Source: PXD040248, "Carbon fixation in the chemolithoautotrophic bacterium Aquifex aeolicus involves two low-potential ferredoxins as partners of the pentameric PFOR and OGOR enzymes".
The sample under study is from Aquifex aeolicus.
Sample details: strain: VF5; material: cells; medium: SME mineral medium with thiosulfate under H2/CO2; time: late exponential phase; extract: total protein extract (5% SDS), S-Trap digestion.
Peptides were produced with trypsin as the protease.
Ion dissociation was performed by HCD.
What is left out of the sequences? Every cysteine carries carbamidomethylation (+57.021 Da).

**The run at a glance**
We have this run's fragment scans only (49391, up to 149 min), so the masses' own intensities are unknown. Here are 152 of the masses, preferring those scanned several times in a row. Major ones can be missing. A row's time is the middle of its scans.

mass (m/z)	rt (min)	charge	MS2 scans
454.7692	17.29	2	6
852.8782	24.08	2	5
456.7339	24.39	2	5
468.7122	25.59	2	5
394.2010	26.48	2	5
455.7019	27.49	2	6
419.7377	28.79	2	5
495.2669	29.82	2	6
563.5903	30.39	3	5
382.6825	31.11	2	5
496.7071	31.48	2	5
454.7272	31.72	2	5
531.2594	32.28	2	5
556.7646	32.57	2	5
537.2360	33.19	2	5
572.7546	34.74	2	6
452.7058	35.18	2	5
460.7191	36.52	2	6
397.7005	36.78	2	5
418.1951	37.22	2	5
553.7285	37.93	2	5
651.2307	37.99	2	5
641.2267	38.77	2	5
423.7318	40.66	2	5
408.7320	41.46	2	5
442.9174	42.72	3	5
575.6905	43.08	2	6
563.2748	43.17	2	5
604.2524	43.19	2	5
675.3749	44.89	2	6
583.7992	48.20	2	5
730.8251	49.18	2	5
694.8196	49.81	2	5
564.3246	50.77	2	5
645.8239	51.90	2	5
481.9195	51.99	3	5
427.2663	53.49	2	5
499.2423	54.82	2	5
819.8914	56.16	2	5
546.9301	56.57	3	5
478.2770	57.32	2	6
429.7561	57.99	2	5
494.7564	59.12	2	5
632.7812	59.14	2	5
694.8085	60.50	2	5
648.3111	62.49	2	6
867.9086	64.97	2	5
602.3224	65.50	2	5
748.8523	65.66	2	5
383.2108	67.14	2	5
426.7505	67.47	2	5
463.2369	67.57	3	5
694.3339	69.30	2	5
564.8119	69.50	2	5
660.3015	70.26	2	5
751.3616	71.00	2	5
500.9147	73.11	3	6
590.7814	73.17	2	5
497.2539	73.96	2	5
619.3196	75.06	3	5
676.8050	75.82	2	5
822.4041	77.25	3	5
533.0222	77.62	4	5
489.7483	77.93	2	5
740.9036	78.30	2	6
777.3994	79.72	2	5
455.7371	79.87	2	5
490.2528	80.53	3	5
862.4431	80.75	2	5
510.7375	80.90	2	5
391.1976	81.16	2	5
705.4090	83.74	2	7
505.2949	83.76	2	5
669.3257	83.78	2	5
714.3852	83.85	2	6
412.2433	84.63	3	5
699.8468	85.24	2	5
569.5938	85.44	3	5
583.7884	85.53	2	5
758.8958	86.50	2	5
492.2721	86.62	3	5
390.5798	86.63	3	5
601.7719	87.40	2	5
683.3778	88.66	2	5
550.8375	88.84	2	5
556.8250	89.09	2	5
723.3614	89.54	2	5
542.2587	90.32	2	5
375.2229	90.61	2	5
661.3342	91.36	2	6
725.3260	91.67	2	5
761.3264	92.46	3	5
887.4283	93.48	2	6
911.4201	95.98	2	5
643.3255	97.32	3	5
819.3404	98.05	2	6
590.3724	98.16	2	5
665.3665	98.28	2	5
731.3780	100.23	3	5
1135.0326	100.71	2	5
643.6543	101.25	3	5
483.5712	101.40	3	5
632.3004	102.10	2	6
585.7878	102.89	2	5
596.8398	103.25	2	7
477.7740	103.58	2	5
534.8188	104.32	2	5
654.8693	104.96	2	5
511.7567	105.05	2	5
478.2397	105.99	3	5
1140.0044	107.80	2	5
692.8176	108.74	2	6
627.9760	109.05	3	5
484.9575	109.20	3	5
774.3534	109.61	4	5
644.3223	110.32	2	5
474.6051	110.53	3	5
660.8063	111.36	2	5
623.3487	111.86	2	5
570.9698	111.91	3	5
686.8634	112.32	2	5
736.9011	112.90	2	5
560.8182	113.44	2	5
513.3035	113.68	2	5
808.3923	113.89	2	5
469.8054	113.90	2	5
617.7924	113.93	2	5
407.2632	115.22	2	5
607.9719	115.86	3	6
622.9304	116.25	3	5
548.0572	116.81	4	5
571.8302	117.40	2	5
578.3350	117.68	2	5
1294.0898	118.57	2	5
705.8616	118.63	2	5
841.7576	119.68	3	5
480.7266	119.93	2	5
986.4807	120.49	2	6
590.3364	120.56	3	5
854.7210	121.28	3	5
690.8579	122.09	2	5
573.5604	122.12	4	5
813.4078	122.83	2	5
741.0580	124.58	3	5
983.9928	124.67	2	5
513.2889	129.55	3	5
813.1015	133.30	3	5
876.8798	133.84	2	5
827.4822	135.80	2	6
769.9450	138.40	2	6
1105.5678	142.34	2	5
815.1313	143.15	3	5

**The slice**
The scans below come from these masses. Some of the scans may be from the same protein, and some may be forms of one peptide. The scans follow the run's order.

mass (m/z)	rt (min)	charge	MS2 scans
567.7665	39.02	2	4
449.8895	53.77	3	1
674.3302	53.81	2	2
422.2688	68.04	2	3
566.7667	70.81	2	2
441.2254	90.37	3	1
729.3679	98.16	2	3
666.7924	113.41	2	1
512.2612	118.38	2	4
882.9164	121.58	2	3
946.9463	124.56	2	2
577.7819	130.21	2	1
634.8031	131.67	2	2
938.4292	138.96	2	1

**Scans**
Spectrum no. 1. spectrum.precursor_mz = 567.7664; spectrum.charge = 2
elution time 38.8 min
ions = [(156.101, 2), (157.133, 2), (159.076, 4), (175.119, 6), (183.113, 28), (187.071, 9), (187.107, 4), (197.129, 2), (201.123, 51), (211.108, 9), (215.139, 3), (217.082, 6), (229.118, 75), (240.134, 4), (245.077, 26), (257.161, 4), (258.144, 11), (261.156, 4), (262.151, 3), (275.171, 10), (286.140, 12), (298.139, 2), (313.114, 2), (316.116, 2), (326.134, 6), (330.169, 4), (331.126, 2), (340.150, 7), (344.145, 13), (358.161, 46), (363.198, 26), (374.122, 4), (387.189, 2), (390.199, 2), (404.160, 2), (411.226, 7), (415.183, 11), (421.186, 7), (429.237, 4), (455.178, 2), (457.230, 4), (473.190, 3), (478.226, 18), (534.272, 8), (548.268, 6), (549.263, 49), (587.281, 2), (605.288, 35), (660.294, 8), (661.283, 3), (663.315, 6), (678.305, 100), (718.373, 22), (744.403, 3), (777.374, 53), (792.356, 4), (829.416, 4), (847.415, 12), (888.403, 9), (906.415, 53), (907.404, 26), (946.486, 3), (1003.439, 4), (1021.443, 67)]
Proposed peptide: IDEVEADTSR
Confidence in the match: almost certain
Protein: SCP2 domain-containing protein (aq_026, O66445)
Marked peaks: 175.119 is y1, 262.151 is y2, 363.198 is y3, 478.226 is y4, 549.263 is y5, 678.305 is y6, 777.374 is y7, 906.415 is y8, 1021.443 is y9, 229.118 is b2, 358.161 is b3, 457.230 is b4, 660.294 is y6-H2O, 661.283 is y6-NH3, 888.403 is y8-H2O, 1003.439 is y9-H2O, 211.108 is b2-H2O, 340.150 is b3-H2O, 201.123 is a2, 330.169 is a3, 429.237 is a4, 159.076 is internal-AD-CO, 187.071 is internal-AD, 217.082 is internal-DT, 245.077 is internal-DE, 316.116 is internal-EAD, 326.134 is internal-DEV-H2O, 344.145 is internal-DEV, 415.183 is internal-VEAD, 473.190 is internal-DEVE

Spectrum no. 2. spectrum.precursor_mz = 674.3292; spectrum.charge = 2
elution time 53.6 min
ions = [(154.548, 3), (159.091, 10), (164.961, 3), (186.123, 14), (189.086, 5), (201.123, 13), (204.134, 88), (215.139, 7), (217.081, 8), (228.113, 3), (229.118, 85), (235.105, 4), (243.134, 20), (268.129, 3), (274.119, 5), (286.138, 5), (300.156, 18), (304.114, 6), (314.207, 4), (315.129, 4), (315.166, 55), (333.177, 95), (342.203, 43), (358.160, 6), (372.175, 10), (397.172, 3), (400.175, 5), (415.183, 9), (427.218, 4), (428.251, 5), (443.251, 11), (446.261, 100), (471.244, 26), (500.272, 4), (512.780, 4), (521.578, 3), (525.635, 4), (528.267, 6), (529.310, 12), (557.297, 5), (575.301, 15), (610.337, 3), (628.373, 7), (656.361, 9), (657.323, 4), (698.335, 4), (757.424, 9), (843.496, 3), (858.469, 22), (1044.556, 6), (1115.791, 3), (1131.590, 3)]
Proposed peptide: SESWTEVPERK
Confidence in the match: highly likely
Protein: SCP2 domain-containing protein (aq_026, O66445)
Marked peaks: 529.310 is y4, 628.373 is y5, 757.424 is y6, 858.469 is y7, 1044.556 is y8, 1131.590 is y9, 217.081 is b2, 304.114 is b3, 557.297 is y9-H2O²⁺, 189.086 is a2, 159.091 is immonium W

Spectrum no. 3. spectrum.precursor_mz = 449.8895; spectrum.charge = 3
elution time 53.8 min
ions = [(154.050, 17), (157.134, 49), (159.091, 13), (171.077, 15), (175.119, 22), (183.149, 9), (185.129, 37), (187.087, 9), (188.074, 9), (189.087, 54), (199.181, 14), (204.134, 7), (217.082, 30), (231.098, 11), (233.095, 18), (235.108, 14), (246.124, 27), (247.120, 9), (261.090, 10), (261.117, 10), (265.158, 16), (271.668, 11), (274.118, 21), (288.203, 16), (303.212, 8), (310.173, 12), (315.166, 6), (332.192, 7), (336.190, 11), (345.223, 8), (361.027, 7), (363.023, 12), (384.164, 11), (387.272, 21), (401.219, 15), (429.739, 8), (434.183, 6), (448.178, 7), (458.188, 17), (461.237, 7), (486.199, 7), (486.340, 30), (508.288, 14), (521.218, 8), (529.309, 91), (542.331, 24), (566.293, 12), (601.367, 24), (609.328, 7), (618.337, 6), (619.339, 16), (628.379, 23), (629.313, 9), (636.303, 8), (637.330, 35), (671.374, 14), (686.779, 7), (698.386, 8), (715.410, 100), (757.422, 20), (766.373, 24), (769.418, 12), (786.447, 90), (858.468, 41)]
The same neutral mass as scan 2, at another charge and at about the same time. Recurring here: scan 2's b2, y4, y5, y6 and y7.
Proposed peptide: SESWTEVPERK
Confidence in the match: almost certain
Protein: SCP2 domain-containing protein (aq_026, O66445)
Marked peaks: 303.212 is y2, 529.309 is y4, 265.158 is y4²⁺, 628.379 is y5, 757.422 is y6, 858.468 is y7, 429.739 is y7²⁺, 566.293 is y9²⁺, 217.082 is b2, 189.087 is a2, 159.091 is immonium W

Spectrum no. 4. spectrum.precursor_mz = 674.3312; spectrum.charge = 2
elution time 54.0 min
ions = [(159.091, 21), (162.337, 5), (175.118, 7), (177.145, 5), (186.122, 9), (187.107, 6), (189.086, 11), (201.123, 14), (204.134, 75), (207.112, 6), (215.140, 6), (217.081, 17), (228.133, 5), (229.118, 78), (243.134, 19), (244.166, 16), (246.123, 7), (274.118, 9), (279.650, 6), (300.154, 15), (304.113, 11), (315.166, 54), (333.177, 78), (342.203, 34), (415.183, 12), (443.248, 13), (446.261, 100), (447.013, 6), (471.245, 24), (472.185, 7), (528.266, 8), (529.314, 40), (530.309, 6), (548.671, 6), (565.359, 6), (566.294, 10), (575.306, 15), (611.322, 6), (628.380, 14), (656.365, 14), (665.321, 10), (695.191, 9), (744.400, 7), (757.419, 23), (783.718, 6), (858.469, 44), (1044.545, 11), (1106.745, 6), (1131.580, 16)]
Same neutral mass as scan 3, at another charge and at about the same time. Shared peaks include that scan's b2, y4, y5, y6, y7 and y9²⁺.
Proposed peptide: SESWTEVPERK
Confidence in the match: almost certain
Protein: SCP2 domain-containing protein (aq_026, O66445)
Marked peaks: 529.314 is y4, 628.380 is y5, 757.419 is y6, 858.469 is y7, 1044.545 is y8, 1131.580 is y9, 566.294 is y9²⁺, 217.081 is b2, 304.113 is b3, 472.185 is b4-H2O, 189.086 is a2, 665.321 is precursor-H2O²⁺, 159.091 is immonium W

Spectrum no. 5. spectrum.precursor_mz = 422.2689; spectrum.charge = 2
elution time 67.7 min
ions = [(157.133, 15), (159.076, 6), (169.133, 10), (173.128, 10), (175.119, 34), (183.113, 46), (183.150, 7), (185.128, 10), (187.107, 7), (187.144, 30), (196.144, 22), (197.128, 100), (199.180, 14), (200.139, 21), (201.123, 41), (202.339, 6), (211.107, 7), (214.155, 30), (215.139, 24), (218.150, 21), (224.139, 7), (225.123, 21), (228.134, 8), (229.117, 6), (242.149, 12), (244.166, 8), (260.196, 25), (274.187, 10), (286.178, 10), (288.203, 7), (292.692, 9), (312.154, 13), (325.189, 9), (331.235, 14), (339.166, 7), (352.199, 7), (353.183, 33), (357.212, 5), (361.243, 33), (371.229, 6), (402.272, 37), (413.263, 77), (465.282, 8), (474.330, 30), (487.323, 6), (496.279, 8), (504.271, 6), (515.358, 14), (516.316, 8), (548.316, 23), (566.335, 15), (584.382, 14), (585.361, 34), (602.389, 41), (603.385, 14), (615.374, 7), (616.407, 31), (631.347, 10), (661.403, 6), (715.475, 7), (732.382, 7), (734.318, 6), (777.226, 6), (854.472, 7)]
Proposed peptide: QIQLTIK
Confidence in the match: almost certain
Protein: SCP2 domain-containing protein (aq_026, O66445)
Marked peaks: 260.196 is y2, 361.243 is y3, 474.330 is y4, 602.389 is y5, 715.475 is y6, 242.149 is b2, 584.382 is y5-H2O, 585.361 is y5-NH3, 292.692 is y5-H2O²⁺, 224.139 is b2-H2O, 225.123 is b2-NH3, 352.199 is b3-H2O, 353.183 is b3-NH3, 465.282 is b4-H2O, 566.335 is b5-H2O, 214.155 is a2, 413.263 is precursor-H2O²⁺

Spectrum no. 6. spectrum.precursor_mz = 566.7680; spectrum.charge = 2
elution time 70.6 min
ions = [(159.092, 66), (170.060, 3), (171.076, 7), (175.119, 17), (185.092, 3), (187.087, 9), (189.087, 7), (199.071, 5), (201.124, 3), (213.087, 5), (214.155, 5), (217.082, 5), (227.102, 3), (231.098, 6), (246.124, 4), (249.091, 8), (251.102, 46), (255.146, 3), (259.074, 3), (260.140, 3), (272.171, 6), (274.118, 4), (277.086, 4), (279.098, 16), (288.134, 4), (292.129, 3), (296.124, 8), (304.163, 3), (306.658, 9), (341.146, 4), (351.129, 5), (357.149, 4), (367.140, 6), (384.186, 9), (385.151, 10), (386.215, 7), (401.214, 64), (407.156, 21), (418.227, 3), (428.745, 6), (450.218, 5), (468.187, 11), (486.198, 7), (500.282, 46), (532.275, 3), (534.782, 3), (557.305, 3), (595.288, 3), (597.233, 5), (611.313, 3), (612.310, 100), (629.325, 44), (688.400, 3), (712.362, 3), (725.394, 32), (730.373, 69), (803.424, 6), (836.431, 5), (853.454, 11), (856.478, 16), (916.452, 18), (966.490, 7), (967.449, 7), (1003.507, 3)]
Proposed peptide: ESWTEVPER
Confidence in the match: almost certain
Protein: SCP2 domain-containing protein (aq_026, O66445)
Marked peaks: 175.119 is y1, 304.163 is y2, 401.214 is y3, 500.282 is y4, 629.325 is y5, 730.373 is y6, 916.452 is y7, 217.082 is b2, 384.186 is y3-NH3, 611.313 is y5-H2O, 712.362 is y6-H2O, 450.218 is y7-NH3²⁺, 199.071 is b2-H2O, 385.151 is b3-H2O, 486.198 is b4-H2O, 189.087 is a2, 213.087 is internal-TE-H2O, 227.102 is internal-PE, 231.098 is internal-TE, 246.124 is internal-SW-CO, 260.140 is internal-WT-CO, 274.118 is internal-SW, 288.134 is internal-WT, 159.092 is immonium W

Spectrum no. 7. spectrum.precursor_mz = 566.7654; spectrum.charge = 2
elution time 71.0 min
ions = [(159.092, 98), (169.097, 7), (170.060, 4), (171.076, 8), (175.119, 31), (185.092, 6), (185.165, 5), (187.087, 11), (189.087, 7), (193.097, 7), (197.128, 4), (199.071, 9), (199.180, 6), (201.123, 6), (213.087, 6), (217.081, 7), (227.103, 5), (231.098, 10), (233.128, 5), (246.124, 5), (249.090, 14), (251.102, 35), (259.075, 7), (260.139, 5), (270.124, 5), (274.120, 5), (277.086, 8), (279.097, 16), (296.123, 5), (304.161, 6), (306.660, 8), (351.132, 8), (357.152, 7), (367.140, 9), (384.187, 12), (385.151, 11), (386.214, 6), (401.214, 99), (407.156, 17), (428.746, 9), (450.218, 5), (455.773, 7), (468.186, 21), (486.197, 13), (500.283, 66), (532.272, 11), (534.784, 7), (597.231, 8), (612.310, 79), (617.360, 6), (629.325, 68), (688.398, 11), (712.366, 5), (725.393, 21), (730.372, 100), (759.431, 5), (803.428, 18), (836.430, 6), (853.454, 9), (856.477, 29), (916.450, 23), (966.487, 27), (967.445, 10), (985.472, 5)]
Same precursor as scan 6 and at about the same time. The peaks in common include that scan's b2, y1, y2, y3, y4, y5, y6 and y7.
Proposed peptide: ESWTEVPER
Confidence in the match: almost certain
Protein: SCP2 domain-containing protein (aq_026, O66445)
Marked peaks: 175.119 is y1, 304.161 is y2, 401.214 is y3, 500.283 is y4, 629.325 is y5, 730.372 is y6, 916.450 is y7, 217.081 is b2, 384.187 is y3-NH3, 712.366 is y6-H2O, 450.218 is y7-NH3²⁺, 985.472 is y8-H2O, 199.071 is b2-H2O, 385.151 is b3-H2O, 486.197 is b4-H2O, 189.087 is a2, 197.128 is internal-VP, 213.087 is internal-TE-H2O, 227.103 is internal-PE, 231.098 is internal-TE, 246.124 is internal-SW-CO, 274.120 is internal-SW, 159.092 is immonium W

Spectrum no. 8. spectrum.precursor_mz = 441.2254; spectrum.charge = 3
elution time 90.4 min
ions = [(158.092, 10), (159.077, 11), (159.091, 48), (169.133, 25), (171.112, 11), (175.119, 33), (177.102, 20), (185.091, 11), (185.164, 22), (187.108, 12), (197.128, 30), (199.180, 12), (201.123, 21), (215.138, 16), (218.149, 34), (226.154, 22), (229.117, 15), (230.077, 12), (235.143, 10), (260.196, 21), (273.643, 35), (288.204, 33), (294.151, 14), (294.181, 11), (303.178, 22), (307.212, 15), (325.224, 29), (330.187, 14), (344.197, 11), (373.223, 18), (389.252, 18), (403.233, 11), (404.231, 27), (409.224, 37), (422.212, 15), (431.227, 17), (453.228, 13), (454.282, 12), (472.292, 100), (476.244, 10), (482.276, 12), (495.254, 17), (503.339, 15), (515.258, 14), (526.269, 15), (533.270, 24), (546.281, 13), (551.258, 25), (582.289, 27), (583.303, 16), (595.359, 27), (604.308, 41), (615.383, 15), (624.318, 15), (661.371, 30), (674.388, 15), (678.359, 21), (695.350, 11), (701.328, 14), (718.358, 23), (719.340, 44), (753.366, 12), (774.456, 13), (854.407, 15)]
Proposed peptide: KPVFMDAEWAK
Confidence in the match: almost certain
Protein: SCP2 domain-containing protein (aq_026, O66445)
Marked peaks: 218.149 is y2, 404.231 is y3, 533.270 is y4, 604.308 is y5, 719.340 is y6, 226.154 is b2, 325.224 is b3, 472.292 is b4, 718.358 is b6, 201.123 is y2-NH3, 515.258 is y4-H2O, 307.212 is b3-H2O, 454.282 is b4-H2O, 701.328 is b6-NH3, 344.197 is internal-PVF, 159.091 is immonium W

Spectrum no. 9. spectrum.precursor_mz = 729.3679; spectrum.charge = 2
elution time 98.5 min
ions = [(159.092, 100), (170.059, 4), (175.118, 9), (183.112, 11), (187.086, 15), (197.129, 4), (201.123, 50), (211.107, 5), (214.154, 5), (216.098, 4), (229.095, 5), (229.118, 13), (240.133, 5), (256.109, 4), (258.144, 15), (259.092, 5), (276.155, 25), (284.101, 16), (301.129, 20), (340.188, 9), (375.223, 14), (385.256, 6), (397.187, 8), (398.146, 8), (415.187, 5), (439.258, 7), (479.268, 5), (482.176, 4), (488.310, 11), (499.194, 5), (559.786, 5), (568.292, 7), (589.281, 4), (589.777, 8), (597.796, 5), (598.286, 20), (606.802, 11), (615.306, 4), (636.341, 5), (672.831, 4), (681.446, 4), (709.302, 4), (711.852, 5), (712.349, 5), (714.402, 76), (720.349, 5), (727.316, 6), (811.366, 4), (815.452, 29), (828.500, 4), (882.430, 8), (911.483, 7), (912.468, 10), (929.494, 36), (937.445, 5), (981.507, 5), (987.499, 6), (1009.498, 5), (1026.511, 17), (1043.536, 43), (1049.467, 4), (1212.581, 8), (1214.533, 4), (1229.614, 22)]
Proposed peptide: EVWNNTPELVEK
Confidence in the match: almost certain
Protein: SCP2 domain-containing protein (aq_026, O66445)
Marked peaks: 276.155 is y2, 375.223 is y3, 488.310 is y4, 714.402 is y6, 815.452 is y7, 929.494 is y8, 1043.536 is y9, 1229.614 is y10, 615.306 is y10²⁺, 229.118 is b2, 258.144 is y2-H2O, 911.483 is y8-H2O, 912.468 is y8-NH3, 1026.511 is y9-NH3, 1212.581 is y10-NH3, 606.802 is y10-NH3²⁺, 211.107 is b2-H2O, 397.187 is b3-H2O, 201.123 is a2, 216.098 is internal-NT, 229.095 is internal-NN, 301.129 is internal-WN, 340.188 is internal-PEL, 439.258 is internal-PELV, 159.092 is immonium W

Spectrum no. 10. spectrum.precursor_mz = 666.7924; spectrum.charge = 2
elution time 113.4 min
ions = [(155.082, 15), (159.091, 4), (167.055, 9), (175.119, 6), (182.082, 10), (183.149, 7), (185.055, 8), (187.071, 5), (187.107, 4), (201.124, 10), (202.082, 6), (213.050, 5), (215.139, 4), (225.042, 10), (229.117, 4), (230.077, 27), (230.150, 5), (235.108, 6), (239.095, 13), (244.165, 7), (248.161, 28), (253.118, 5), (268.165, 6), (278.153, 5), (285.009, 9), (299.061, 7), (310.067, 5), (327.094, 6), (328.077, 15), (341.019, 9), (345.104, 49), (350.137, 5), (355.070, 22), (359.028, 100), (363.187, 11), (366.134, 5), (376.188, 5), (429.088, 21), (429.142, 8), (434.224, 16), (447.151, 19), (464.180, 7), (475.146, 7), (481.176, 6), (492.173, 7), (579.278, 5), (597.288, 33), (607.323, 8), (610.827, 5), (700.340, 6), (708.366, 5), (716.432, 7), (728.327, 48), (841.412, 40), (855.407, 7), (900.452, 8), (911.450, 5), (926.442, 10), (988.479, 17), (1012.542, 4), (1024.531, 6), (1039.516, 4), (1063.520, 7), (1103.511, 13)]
Proposed peptide: DNDFLMYADTK
Confidence in the match: almost certain
Protein: SCP2 domain-containing protein (aq_026, O66445)
Marked peaks: 248.161 is y2, 363.187 is y3, 434.224 is y4, 597.288 is y5, 728.327 is y6, 841.412 is y7, 988.479 is y8, 1103.511 is y9, 230.077 is b2, 345.104 is b3, 492.173 is b4, 230.150 is y2-H2O, 579.278 is y5-H2O, 213.050 is b2-NH3, 327.094 is b3-H2O, 328.077 is b3-NH3, 475.146 is b4-NH3, 202.082 is a2, 464.180 is a4, 187.071 is internal-AD, 235.108 is internal-YA, 350.137 is internal-YAD, 376.188 is internal-DFL, 481.176 is internal-MYAD

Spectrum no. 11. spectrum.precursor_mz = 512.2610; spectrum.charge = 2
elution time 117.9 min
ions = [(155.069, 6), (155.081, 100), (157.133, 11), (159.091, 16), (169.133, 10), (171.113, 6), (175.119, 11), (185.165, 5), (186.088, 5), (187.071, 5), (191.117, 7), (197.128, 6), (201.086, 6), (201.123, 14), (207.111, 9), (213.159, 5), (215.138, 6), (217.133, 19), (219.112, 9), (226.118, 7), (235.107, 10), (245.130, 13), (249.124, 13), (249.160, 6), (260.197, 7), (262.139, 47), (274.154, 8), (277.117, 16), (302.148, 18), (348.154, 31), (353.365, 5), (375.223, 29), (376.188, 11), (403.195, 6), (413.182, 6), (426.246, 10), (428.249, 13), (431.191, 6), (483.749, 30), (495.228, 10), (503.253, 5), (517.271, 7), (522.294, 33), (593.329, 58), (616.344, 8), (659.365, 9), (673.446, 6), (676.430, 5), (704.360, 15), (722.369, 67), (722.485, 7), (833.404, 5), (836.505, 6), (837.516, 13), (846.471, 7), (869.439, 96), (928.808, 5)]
Proposed peptide: GPFEAFLDK
Confidence in the match: almost certain
Protein: SCP2 domain-containing protein (aq_026, O66445)
Marked peaks: 262.139 is y2, 375.223 is y3, 522.294 is y4, 593.329 is y5, 722.369 is y6, 869.439 is y7, 483.749 is y8²⁺, 155.081 is b2, 302.148 is b3, 431.191 is b4, 704.360 is y6-H2O, 413.182 is b4-H2O, 274.154 is a3, 403.195 is a4, 503.253 is precursor-H2O²⁺, 191.117 is internal-AF-CO, 201.086 is internal-EA, 217.133 is internal-PF-CO, 219.112 is internal-AF, 245.130 is internal-PF, 249.124 is internal-FE-CO, 277.117 is internal-FE, 348.154 is internal-FEA, 376.188 is internal-FLD

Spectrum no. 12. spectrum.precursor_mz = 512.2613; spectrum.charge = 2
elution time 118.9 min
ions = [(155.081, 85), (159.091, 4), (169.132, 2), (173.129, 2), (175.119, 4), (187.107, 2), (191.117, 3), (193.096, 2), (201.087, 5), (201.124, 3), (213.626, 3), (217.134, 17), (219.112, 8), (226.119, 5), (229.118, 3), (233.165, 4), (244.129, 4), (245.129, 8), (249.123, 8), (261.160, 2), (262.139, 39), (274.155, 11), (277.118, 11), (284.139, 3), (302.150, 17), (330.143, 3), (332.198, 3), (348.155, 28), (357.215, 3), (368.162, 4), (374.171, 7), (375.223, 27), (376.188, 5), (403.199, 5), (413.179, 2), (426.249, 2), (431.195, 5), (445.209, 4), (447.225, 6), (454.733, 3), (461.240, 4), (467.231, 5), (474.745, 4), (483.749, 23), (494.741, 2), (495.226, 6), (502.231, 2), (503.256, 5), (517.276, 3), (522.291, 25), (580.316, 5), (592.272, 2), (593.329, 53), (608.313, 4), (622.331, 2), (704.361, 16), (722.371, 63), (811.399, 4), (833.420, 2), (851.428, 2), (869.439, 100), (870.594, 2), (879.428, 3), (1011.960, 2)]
The same precursor as scan 11. The peaks in common include that scan's b4, y2, y3, y4, y5, y6, y7 and y8²⁺.
Proposed peptide: GPFEAFLDK
Confidence in the match: almost certain
Protein: SCP2 domain-containing protein (aq_026, O66445)
Marked peaks: 262.139 is y2, 375.223 is y3, 522.291 is y4, 593.329 is y5, 722.371 is y6, 869.439 is y7, 483.749 is y8²⁺, 155.081 is b2, 302.150 is b3, 431.195 is b4, 502.231 is b5, 244.129 is y2-H2O, 357.215 is y3-H2O, 704.361 is y6-H2O, 851.428 is y7-H2O, 474.745 is y8-H2O²⁺, 284.139 is b3-H2O, 413.179 is b4-H2O, 274.155 is a3, 403.199 is a4, 503.256 is precursor-H2O²⁺, 191.117 is internal-AF-CO, 201.087 is internal-EA, 201.124 is internal-LD-CO, 217.134 is internal-PF-CO, 219.112 is internal-AF, 229.118 is internal-LD, 233.165 is internal-FL-CO, 245.129 is internal-PF, 249.123 is internal-FE-CO, 261.160 is internal-FL, 277.118 is internal-FE, 330.143 is internal-FEA-H2O, 332.198 is internal-AFL, 348.155 is internal-FEA, 374.171 is internal-PFE, 376.188 is internal-FLD, 445.209 is internal-PFEA, 447.225 is internal-AFLD, 461.240 is internal-EAFL, 495.226 is internal-FEAF, 592.272 is internal-PFEAF

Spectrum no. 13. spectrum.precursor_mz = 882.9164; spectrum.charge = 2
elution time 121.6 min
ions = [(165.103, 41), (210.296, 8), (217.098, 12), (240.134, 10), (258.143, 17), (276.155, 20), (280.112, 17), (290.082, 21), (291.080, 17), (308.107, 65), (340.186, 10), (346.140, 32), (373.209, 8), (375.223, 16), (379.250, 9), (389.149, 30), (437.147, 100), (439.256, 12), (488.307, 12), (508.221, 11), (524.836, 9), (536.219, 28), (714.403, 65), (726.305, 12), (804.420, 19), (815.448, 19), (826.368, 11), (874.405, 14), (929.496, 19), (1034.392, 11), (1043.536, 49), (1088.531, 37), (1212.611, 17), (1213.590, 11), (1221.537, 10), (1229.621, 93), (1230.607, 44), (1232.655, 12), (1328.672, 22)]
Compared with scan 9, this peptide measures about 307.10 Da heavier. Recurring here: scan 9's y2, y3, y4, y6, y7, y8, y9 and y10. Shifted by that mass: scan 9's b2 to 536.219 (b4 here).
Proposed peptide: FCEVWNNTPELVEK
Confidence in the match: almost certain
Protein: SCP2 domain-containing protein (aq_026, O66445)
Marked peaks: 276.155 is y2, 375.223 is y3, 488.307 is y4, 714.403 is y6, 815.448 is y7, 929.496 is y8, 1043.536 is y9, 1229.621 is y10, 1328.672 is y11, 308.107 is b2, 437.147 is b3, 536.219 is b4, 258.143 is y2-H2O, 1034.392 is b8-NH3, 280.112 is a2, 508.221 is a4, 874.405 is precursor-NH3²⁺, 290.082 is internal-CE, 340.186 is internal-PEL, 389.149 is internal-CEV, 439.256 is internal-PELV

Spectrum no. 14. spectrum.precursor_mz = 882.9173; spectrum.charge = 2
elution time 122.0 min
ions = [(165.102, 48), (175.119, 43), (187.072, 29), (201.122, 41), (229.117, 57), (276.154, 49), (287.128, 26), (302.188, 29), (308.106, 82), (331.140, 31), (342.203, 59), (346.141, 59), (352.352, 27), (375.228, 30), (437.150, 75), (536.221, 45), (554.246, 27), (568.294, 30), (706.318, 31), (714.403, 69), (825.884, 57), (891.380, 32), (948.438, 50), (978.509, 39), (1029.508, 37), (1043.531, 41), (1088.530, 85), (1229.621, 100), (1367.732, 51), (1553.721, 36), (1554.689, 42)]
Same precursor as scan 13 and at about the same time. The peaks in common include scan 13's b2, b3, b4, y2, y3, y6, y9 and y10.
Proposed peptide: FCEVWNNTPELVEK
Confidence in the match: almost certain
Protein: SCP2 domain-containing protein (aq_026, O66445)
Marked peaks: 276.154 is y2, 375.228 is y3, 714.403 is y6, 1043.531 is y9, 1229.621 is y10, 308.106 is b2, 437.150 is b3, 536.221 is b4, 342.203 is internal-ELV

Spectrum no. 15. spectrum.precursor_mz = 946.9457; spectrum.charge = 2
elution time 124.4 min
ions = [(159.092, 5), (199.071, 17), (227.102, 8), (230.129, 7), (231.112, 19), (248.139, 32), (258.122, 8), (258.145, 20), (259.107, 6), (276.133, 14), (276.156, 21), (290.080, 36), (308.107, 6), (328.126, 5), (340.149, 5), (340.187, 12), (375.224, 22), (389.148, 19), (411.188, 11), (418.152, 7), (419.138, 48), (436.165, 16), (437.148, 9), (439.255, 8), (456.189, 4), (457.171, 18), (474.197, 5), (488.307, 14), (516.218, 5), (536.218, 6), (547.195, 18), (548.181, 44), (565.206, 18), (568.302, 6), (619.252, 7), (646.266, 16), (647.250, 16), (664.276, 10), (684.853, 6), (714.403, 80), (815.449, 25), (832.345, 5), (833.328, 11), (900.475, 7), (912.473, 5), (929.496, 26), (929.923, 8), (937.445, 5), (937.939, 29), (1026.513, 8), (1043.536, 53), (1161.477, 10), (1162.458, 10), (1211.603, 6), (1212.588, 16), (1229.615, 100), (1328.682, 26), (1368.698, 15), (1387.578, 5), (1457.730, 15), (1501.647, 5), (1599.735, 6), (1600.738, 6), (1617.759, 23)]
Against scan 14, the neutral mass is about 128.06 Da heavier. The peaks in common include scan 14's y2, y3, y6, y9 and y10. Moved by the same mass: scan 14's b2 to 436.165 (b3 here), b3 to 565.206 (b4 here), b4 to 664.276 (b5 here).
Proposed peptide: QFCEVWNNTPELVEK
Confidence in the match: almost certain
Protein: SCP2 domain-containing protein (aq_026, O66445)
Marked peaks: 276.156 is y2, 375.224 is y3, 488.307 is y4, 714.403 is y6, 815.449 is y7, 929.496 is y8, 1043.536 is y9, 1229.615 is y10, 1328.682 is y11, 1457.730 is y12, 276.133 is b2, 436.165 is b3, 565.206 is b4, 664.276 is b5, 258.145 is y2-H2O, 912.473 is y8-NH3, 1026.513 is y9-NH3, 1211.603 is y10-H2O, 1212.588 is y10-NH3, 258.122 is b2-H2O, 259.107 is b2-NH3, 418.152 is b3-H2O, 419.138 is b3-NH3, 547.195 is b4-H2O, 548.181 is b4-NH3, 646.266 is b5-H2O, 647.250 is b5-NH3, 832.345 is b6-H2O, 833.328 is b6-NH3, 1161.477 is b9-H2O, 1162.458 is b9-NH3, 1387.578 is b11-H2O, 1501.647 is b12-NH3, 1599.735 is b13-H2O, 248.139 is a2, 937.939 is precursor-H2O²⁺, 227.102 is internal-PE, 290.080 is internal-CE, 308.107 is internal-FC, 340.187 is internal-PEL, 389.148 is internal-CEV, 437.148 is internal-FCE, 439.255 is internal-PELV, 516.218 is internal-WNNT, 536.218 is internal-FCEV, 568.302 is internal-PELVE, 159.092 is immonium W, 1600.738 is b13-H2O isotope

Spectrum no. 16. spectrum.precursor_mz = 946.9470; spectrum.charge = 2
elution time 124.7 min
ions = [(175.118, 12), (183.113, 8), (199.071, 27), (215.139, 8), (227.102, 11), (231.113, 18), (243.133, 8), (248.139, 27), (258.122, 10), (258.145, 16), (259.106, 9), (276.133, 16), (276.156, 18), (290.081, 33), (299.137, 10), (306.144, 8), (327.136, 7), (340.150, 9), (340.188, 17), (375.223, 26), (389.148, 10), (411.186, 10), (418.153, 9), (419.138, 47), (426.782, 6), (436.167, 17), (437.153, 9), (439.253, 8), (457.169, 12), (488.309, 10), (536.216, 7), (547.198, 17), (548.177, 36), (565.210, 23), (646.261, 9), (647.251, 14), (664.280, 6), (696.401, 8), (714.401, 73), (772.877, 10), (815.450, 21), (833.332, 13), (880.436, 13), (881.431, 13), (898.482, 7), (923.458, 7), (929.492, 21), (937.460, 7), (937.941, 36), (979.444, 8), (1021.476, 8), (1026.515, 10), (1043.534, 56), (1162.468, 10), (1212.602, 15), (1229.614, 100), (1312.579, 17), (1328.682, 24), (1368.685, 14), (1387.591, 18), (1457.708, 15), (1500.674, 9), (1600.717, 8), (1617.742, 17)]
The same precursor as scan 15 and at about the same time. Recurring here: scan 15's y4, y6, y7, y8, y9, y10, y11 and y12.
Proposed peptide: QFCEVWNNTPELVEK
Confidence in the match: almost certain
Protein: SCP2 domain-containing protein (aq_026, O66445)
Marked peaks: 276.156 is y2, 375.223 is y3, 488.309 is y4, 714.401 is y6, 815.450 is y7, 929.492 is y8, 1043.534 is y9, 1229.614 is y10, 1328.682 is y11, 1457.708 is y12, 276.133 is b2, 436.167 is b3, 565.210 is b4, 664.280 is b5, 1617.742 is b13, 258.145 is y2-H2O, 696.401 is y6-H2O, 1026.515 is y9-NH3, 1212.602 is y10-NH3, 258.122 is b2-H2O, 259.106 is b2-NH3, 418.153 is b3-H2O, 419.138 is b3-NH3, 547.198 is b4-H2O, 548.177 is b4-NH3, 646.261 is b5-H2O, 647.251 is b5-NH3, 833.332 is b6-NH3, 1162.468 is b9-NH3, 1387.591 is b11-H2O, 1500.674 is b12-H2O, 1600.717 is b13-NH3, 248.139 is a2, 937.941 is precursor-H2O²⁺, 215.139 is internal-EL-CO, 227.102 is internal-PE, 243.133 is internal-EL, 290.081 is internal-CE, 340.188 is internal-PEL, 389.148 is internal-CEV, 439.253 is internal-PELV, 536.216 is internal-FCEV

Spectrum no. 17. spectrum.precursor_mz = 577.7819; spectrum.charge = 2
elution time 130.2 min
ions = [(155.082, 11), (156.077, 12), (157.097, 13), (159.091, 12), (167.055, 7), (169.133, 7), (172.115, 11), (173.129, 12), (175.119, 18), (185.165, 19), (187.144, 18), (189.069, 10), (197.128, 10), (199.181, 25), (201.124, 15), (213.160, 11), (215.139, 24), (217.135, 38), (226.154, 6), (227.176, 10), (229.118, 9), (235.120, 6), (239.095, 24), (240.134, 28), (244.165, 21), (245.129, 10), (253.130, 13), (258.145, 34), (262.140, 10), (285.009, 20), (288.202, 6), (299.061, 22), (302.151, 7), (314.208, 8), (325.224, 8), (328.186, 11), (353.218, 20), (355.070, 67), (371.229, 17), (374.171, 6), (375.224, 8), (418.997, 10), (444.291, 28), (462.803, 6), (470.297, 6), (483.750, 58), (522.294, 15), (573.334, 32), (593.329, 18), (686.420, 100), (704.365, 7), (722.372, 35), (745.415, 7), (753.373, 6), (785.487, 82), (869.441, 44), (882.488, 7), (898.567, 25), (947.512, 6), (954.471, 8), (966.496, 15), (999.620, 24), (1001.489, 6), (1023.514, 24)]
Compared with scan 12, the neutral mass is about 131.04 Da heavier. Recurring here: scan 12's y2, y3, y4, y5, y6, y7 and y8²⁺.
Proposed peptide: MGPFEAFLDK
Confidence in the match: almost certain
Protein: SCP2 domain-containing protein (aq_026, O66445)
Marked peaks: 262.140 is y2, 375.224 is y3, 522.294 is y4, 593.329 is y5, 722.372 is y6, 869.441 is y7, 966.496 is y8, 483.750 is y8²⁺, 1023.514 is y9, 189.069 is b2, 704.365 is y6-H2O, 302.151 is internal-GPF, 374.171 is internal-PFE

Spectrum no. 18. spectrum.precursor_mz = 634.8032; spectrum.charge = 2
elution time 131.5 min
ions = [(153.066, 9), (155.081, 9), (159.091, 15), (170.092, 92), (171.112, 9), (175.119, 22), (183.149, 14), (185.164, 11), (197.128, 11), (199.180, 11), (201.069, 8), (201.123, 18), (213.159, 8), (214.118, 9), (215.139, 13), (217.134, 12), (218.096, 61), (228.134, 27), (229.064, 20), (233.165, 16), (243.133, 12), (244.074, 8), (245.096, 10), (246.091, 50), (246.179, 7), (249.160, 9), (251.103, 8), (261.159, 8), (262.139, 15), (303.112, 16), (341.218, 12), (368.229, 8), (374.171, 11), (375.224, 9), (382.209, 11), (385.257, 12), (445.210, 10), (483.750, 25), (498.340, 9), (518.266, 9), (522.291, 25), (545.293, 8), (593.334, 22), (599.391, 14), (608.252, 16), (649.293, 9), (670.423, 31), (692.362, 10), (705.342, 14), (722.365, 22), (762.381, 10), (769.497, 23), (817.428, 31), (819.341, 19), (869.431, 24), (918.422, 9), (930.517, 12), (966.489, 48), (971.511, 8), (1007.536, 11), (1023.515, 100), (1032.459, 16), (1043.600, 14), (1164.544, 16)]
Relative to scan 17, this peptide measures about 114.04 Da heavier. Recurring here: that scan's y3, y4, y5, y6, y7, y8, y8²⁺ and y9. Moved by the same mass: scan 17's b2 to 303.112 (b3 here).
Proposed peptide: NMGPFEAFLDK
Confidence in the match: almost certain
Protein: SCP2 domain-containing protein (aq_026, O66445)
Marked peaks: 262.139 is y2, 375.224 is y3, 522.291 is y4, 593.334 is y5, 722.365 is y6, 869.431 is y7, 966.489 is y8, 483.750 is y8²⁺, 1023.515 is y9, 246.091 is b2, 303.112 is b3, 705.342 is y6-NH3, 229.064 is b2-NH3, 218.096 is a2, 374.171 is internal-PFE, 445.210 is internal-PFEA

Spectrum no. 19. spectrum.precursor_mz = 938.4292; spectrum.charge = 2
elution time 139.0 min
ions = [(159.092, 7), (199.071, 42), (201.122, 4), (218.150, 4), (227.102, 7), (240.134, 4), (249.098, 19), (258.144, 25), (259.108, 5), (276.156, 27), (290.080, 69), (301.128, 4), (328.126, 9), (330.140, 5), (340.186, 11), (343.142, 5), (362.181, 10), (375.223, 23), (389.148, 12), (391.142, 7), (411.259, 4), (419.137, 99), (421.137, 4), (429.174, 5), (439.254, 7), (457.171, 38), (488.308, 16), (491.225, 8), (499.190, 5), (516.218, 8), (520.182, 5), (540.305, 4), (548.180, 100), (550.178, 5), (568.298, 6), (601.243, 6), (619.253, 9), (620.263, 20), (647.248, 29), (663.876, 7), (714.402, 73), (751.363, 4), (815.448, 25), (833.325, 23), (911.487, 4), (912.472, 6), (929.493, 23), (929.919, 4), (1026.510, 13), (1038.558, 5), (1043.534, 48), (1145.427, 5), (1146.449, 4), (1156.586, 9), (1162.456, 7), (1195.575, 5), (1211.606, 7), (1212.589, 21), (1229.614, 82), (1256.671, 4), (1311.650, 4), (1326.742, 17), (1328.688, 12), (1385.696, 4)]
Relative to scan 15, this peptide measures about 17.03 Da lighter. Shared peaks include that scan's y3, y4, y6, y7, y8, y9, y10 and y11. Moved by the same mass: that scan's b2 to 259.108, b3 to 419.137, b4 to 548.180, b5 to 647.248.
Proposed peptide: [-17.0265]-QFCEVWNNTPELVEK
Confidence in the match: almost certain
Protein: SCP2 domain-containing protein (aq_026, O66445)
Marked peaks: 276.156 is y2, 375.223 is y3, 488.308 is y4, 714.402 is y6, 815.448 is y7, 929.493 is y8, 1043.534 is y9, 1229.614 is y10, 1328.688 is y11, 259.108 is b2, 419.137 is b3, 548.180 is b4, 647.248 is b5, 833.325 is b6, 1162.456 is b9, 258.144 is y2-H2O, 911.487 is y8-H2O, 912.472 is y8-NH3, 1026.510 is y9-NH3, 1211.606 is y10-H2O, 1212.589 is y10-NH3, 1311.650 is y11-NH3, 1145.427 is b9-NH3, 391.142 is a3, 520.182 is a4, 619.253 is a5, 929.919 is precursor-NH3²⁺, 227.102 is internal-PE, 290.080 is internal-CE, 301.128 is internal-WN, 330.140 is internal-NNT, 340.186 is internal-PEL, 389.148 is internal-CEV, 439.254 is internal-PELV, 516.218 is internal-WNNT, 568.298 is internal-PELVE, 159.092 is immonium W

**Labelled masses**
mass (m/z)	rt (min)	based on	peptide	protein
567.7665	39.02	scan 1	IDEVEADTSR	SCP2 domain-containing protein (O66445)
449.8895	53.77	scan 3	SESWTEVPERK	SCP2 domain-containing protein (O66445)
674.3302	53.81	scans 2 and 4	SESWTEVPERK	SCP2 domain-containing protein (O66445)
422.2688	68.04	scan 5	QIQLTIK	SCP2 domain-containing protein (O66445)
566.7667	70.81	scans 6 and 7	ESWTEVPER	SCP2 domain-containing protein (O66445)
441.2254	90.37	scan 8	KPVFMDAEWAK	SCP2 domain-containing protein (O66445)
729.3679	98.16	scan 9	EVWNNTPELVEK	SCP2 domain-containing protein (O66445)
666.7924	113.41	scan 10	DNDFLMYADTK	SCP2 domain-containing protein (O66445)
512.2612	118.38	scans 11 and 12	GPFEAFLDK	SCP2 domain-containing protein (O66445)
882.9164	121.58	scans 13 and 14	FCEVWNNTPELVEK	SCP2 domain-containing protein (O66445)
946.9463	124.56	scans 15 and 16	QFCEVWNNTPELVEK	SCP2 domain-containing protein (O66445)
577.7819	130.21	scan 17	MGPFEAFLDK	SCP2 domain-containing protein (O66445)
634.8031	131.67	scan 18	NMGPFEAFLDK	SCP2 domain-containing protein (O66445)
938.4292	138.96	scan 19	[-17.0265]-QFCEVWNNTPELVEK	SCP2 domain-containing protein (O66445)

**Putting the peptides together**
- Scans 1, 2, 3, 4, 5, 6, 7, 8, 9, 10, 11, 12, 13, 14, 15, 16, 17, 18 and 19: 12 peptides of SCP2 domain-containing protein (aq_026, O66445). These scans cover residues 17-42, 46-56, 69-75, 95-105 and 138-158 of its 160 residues.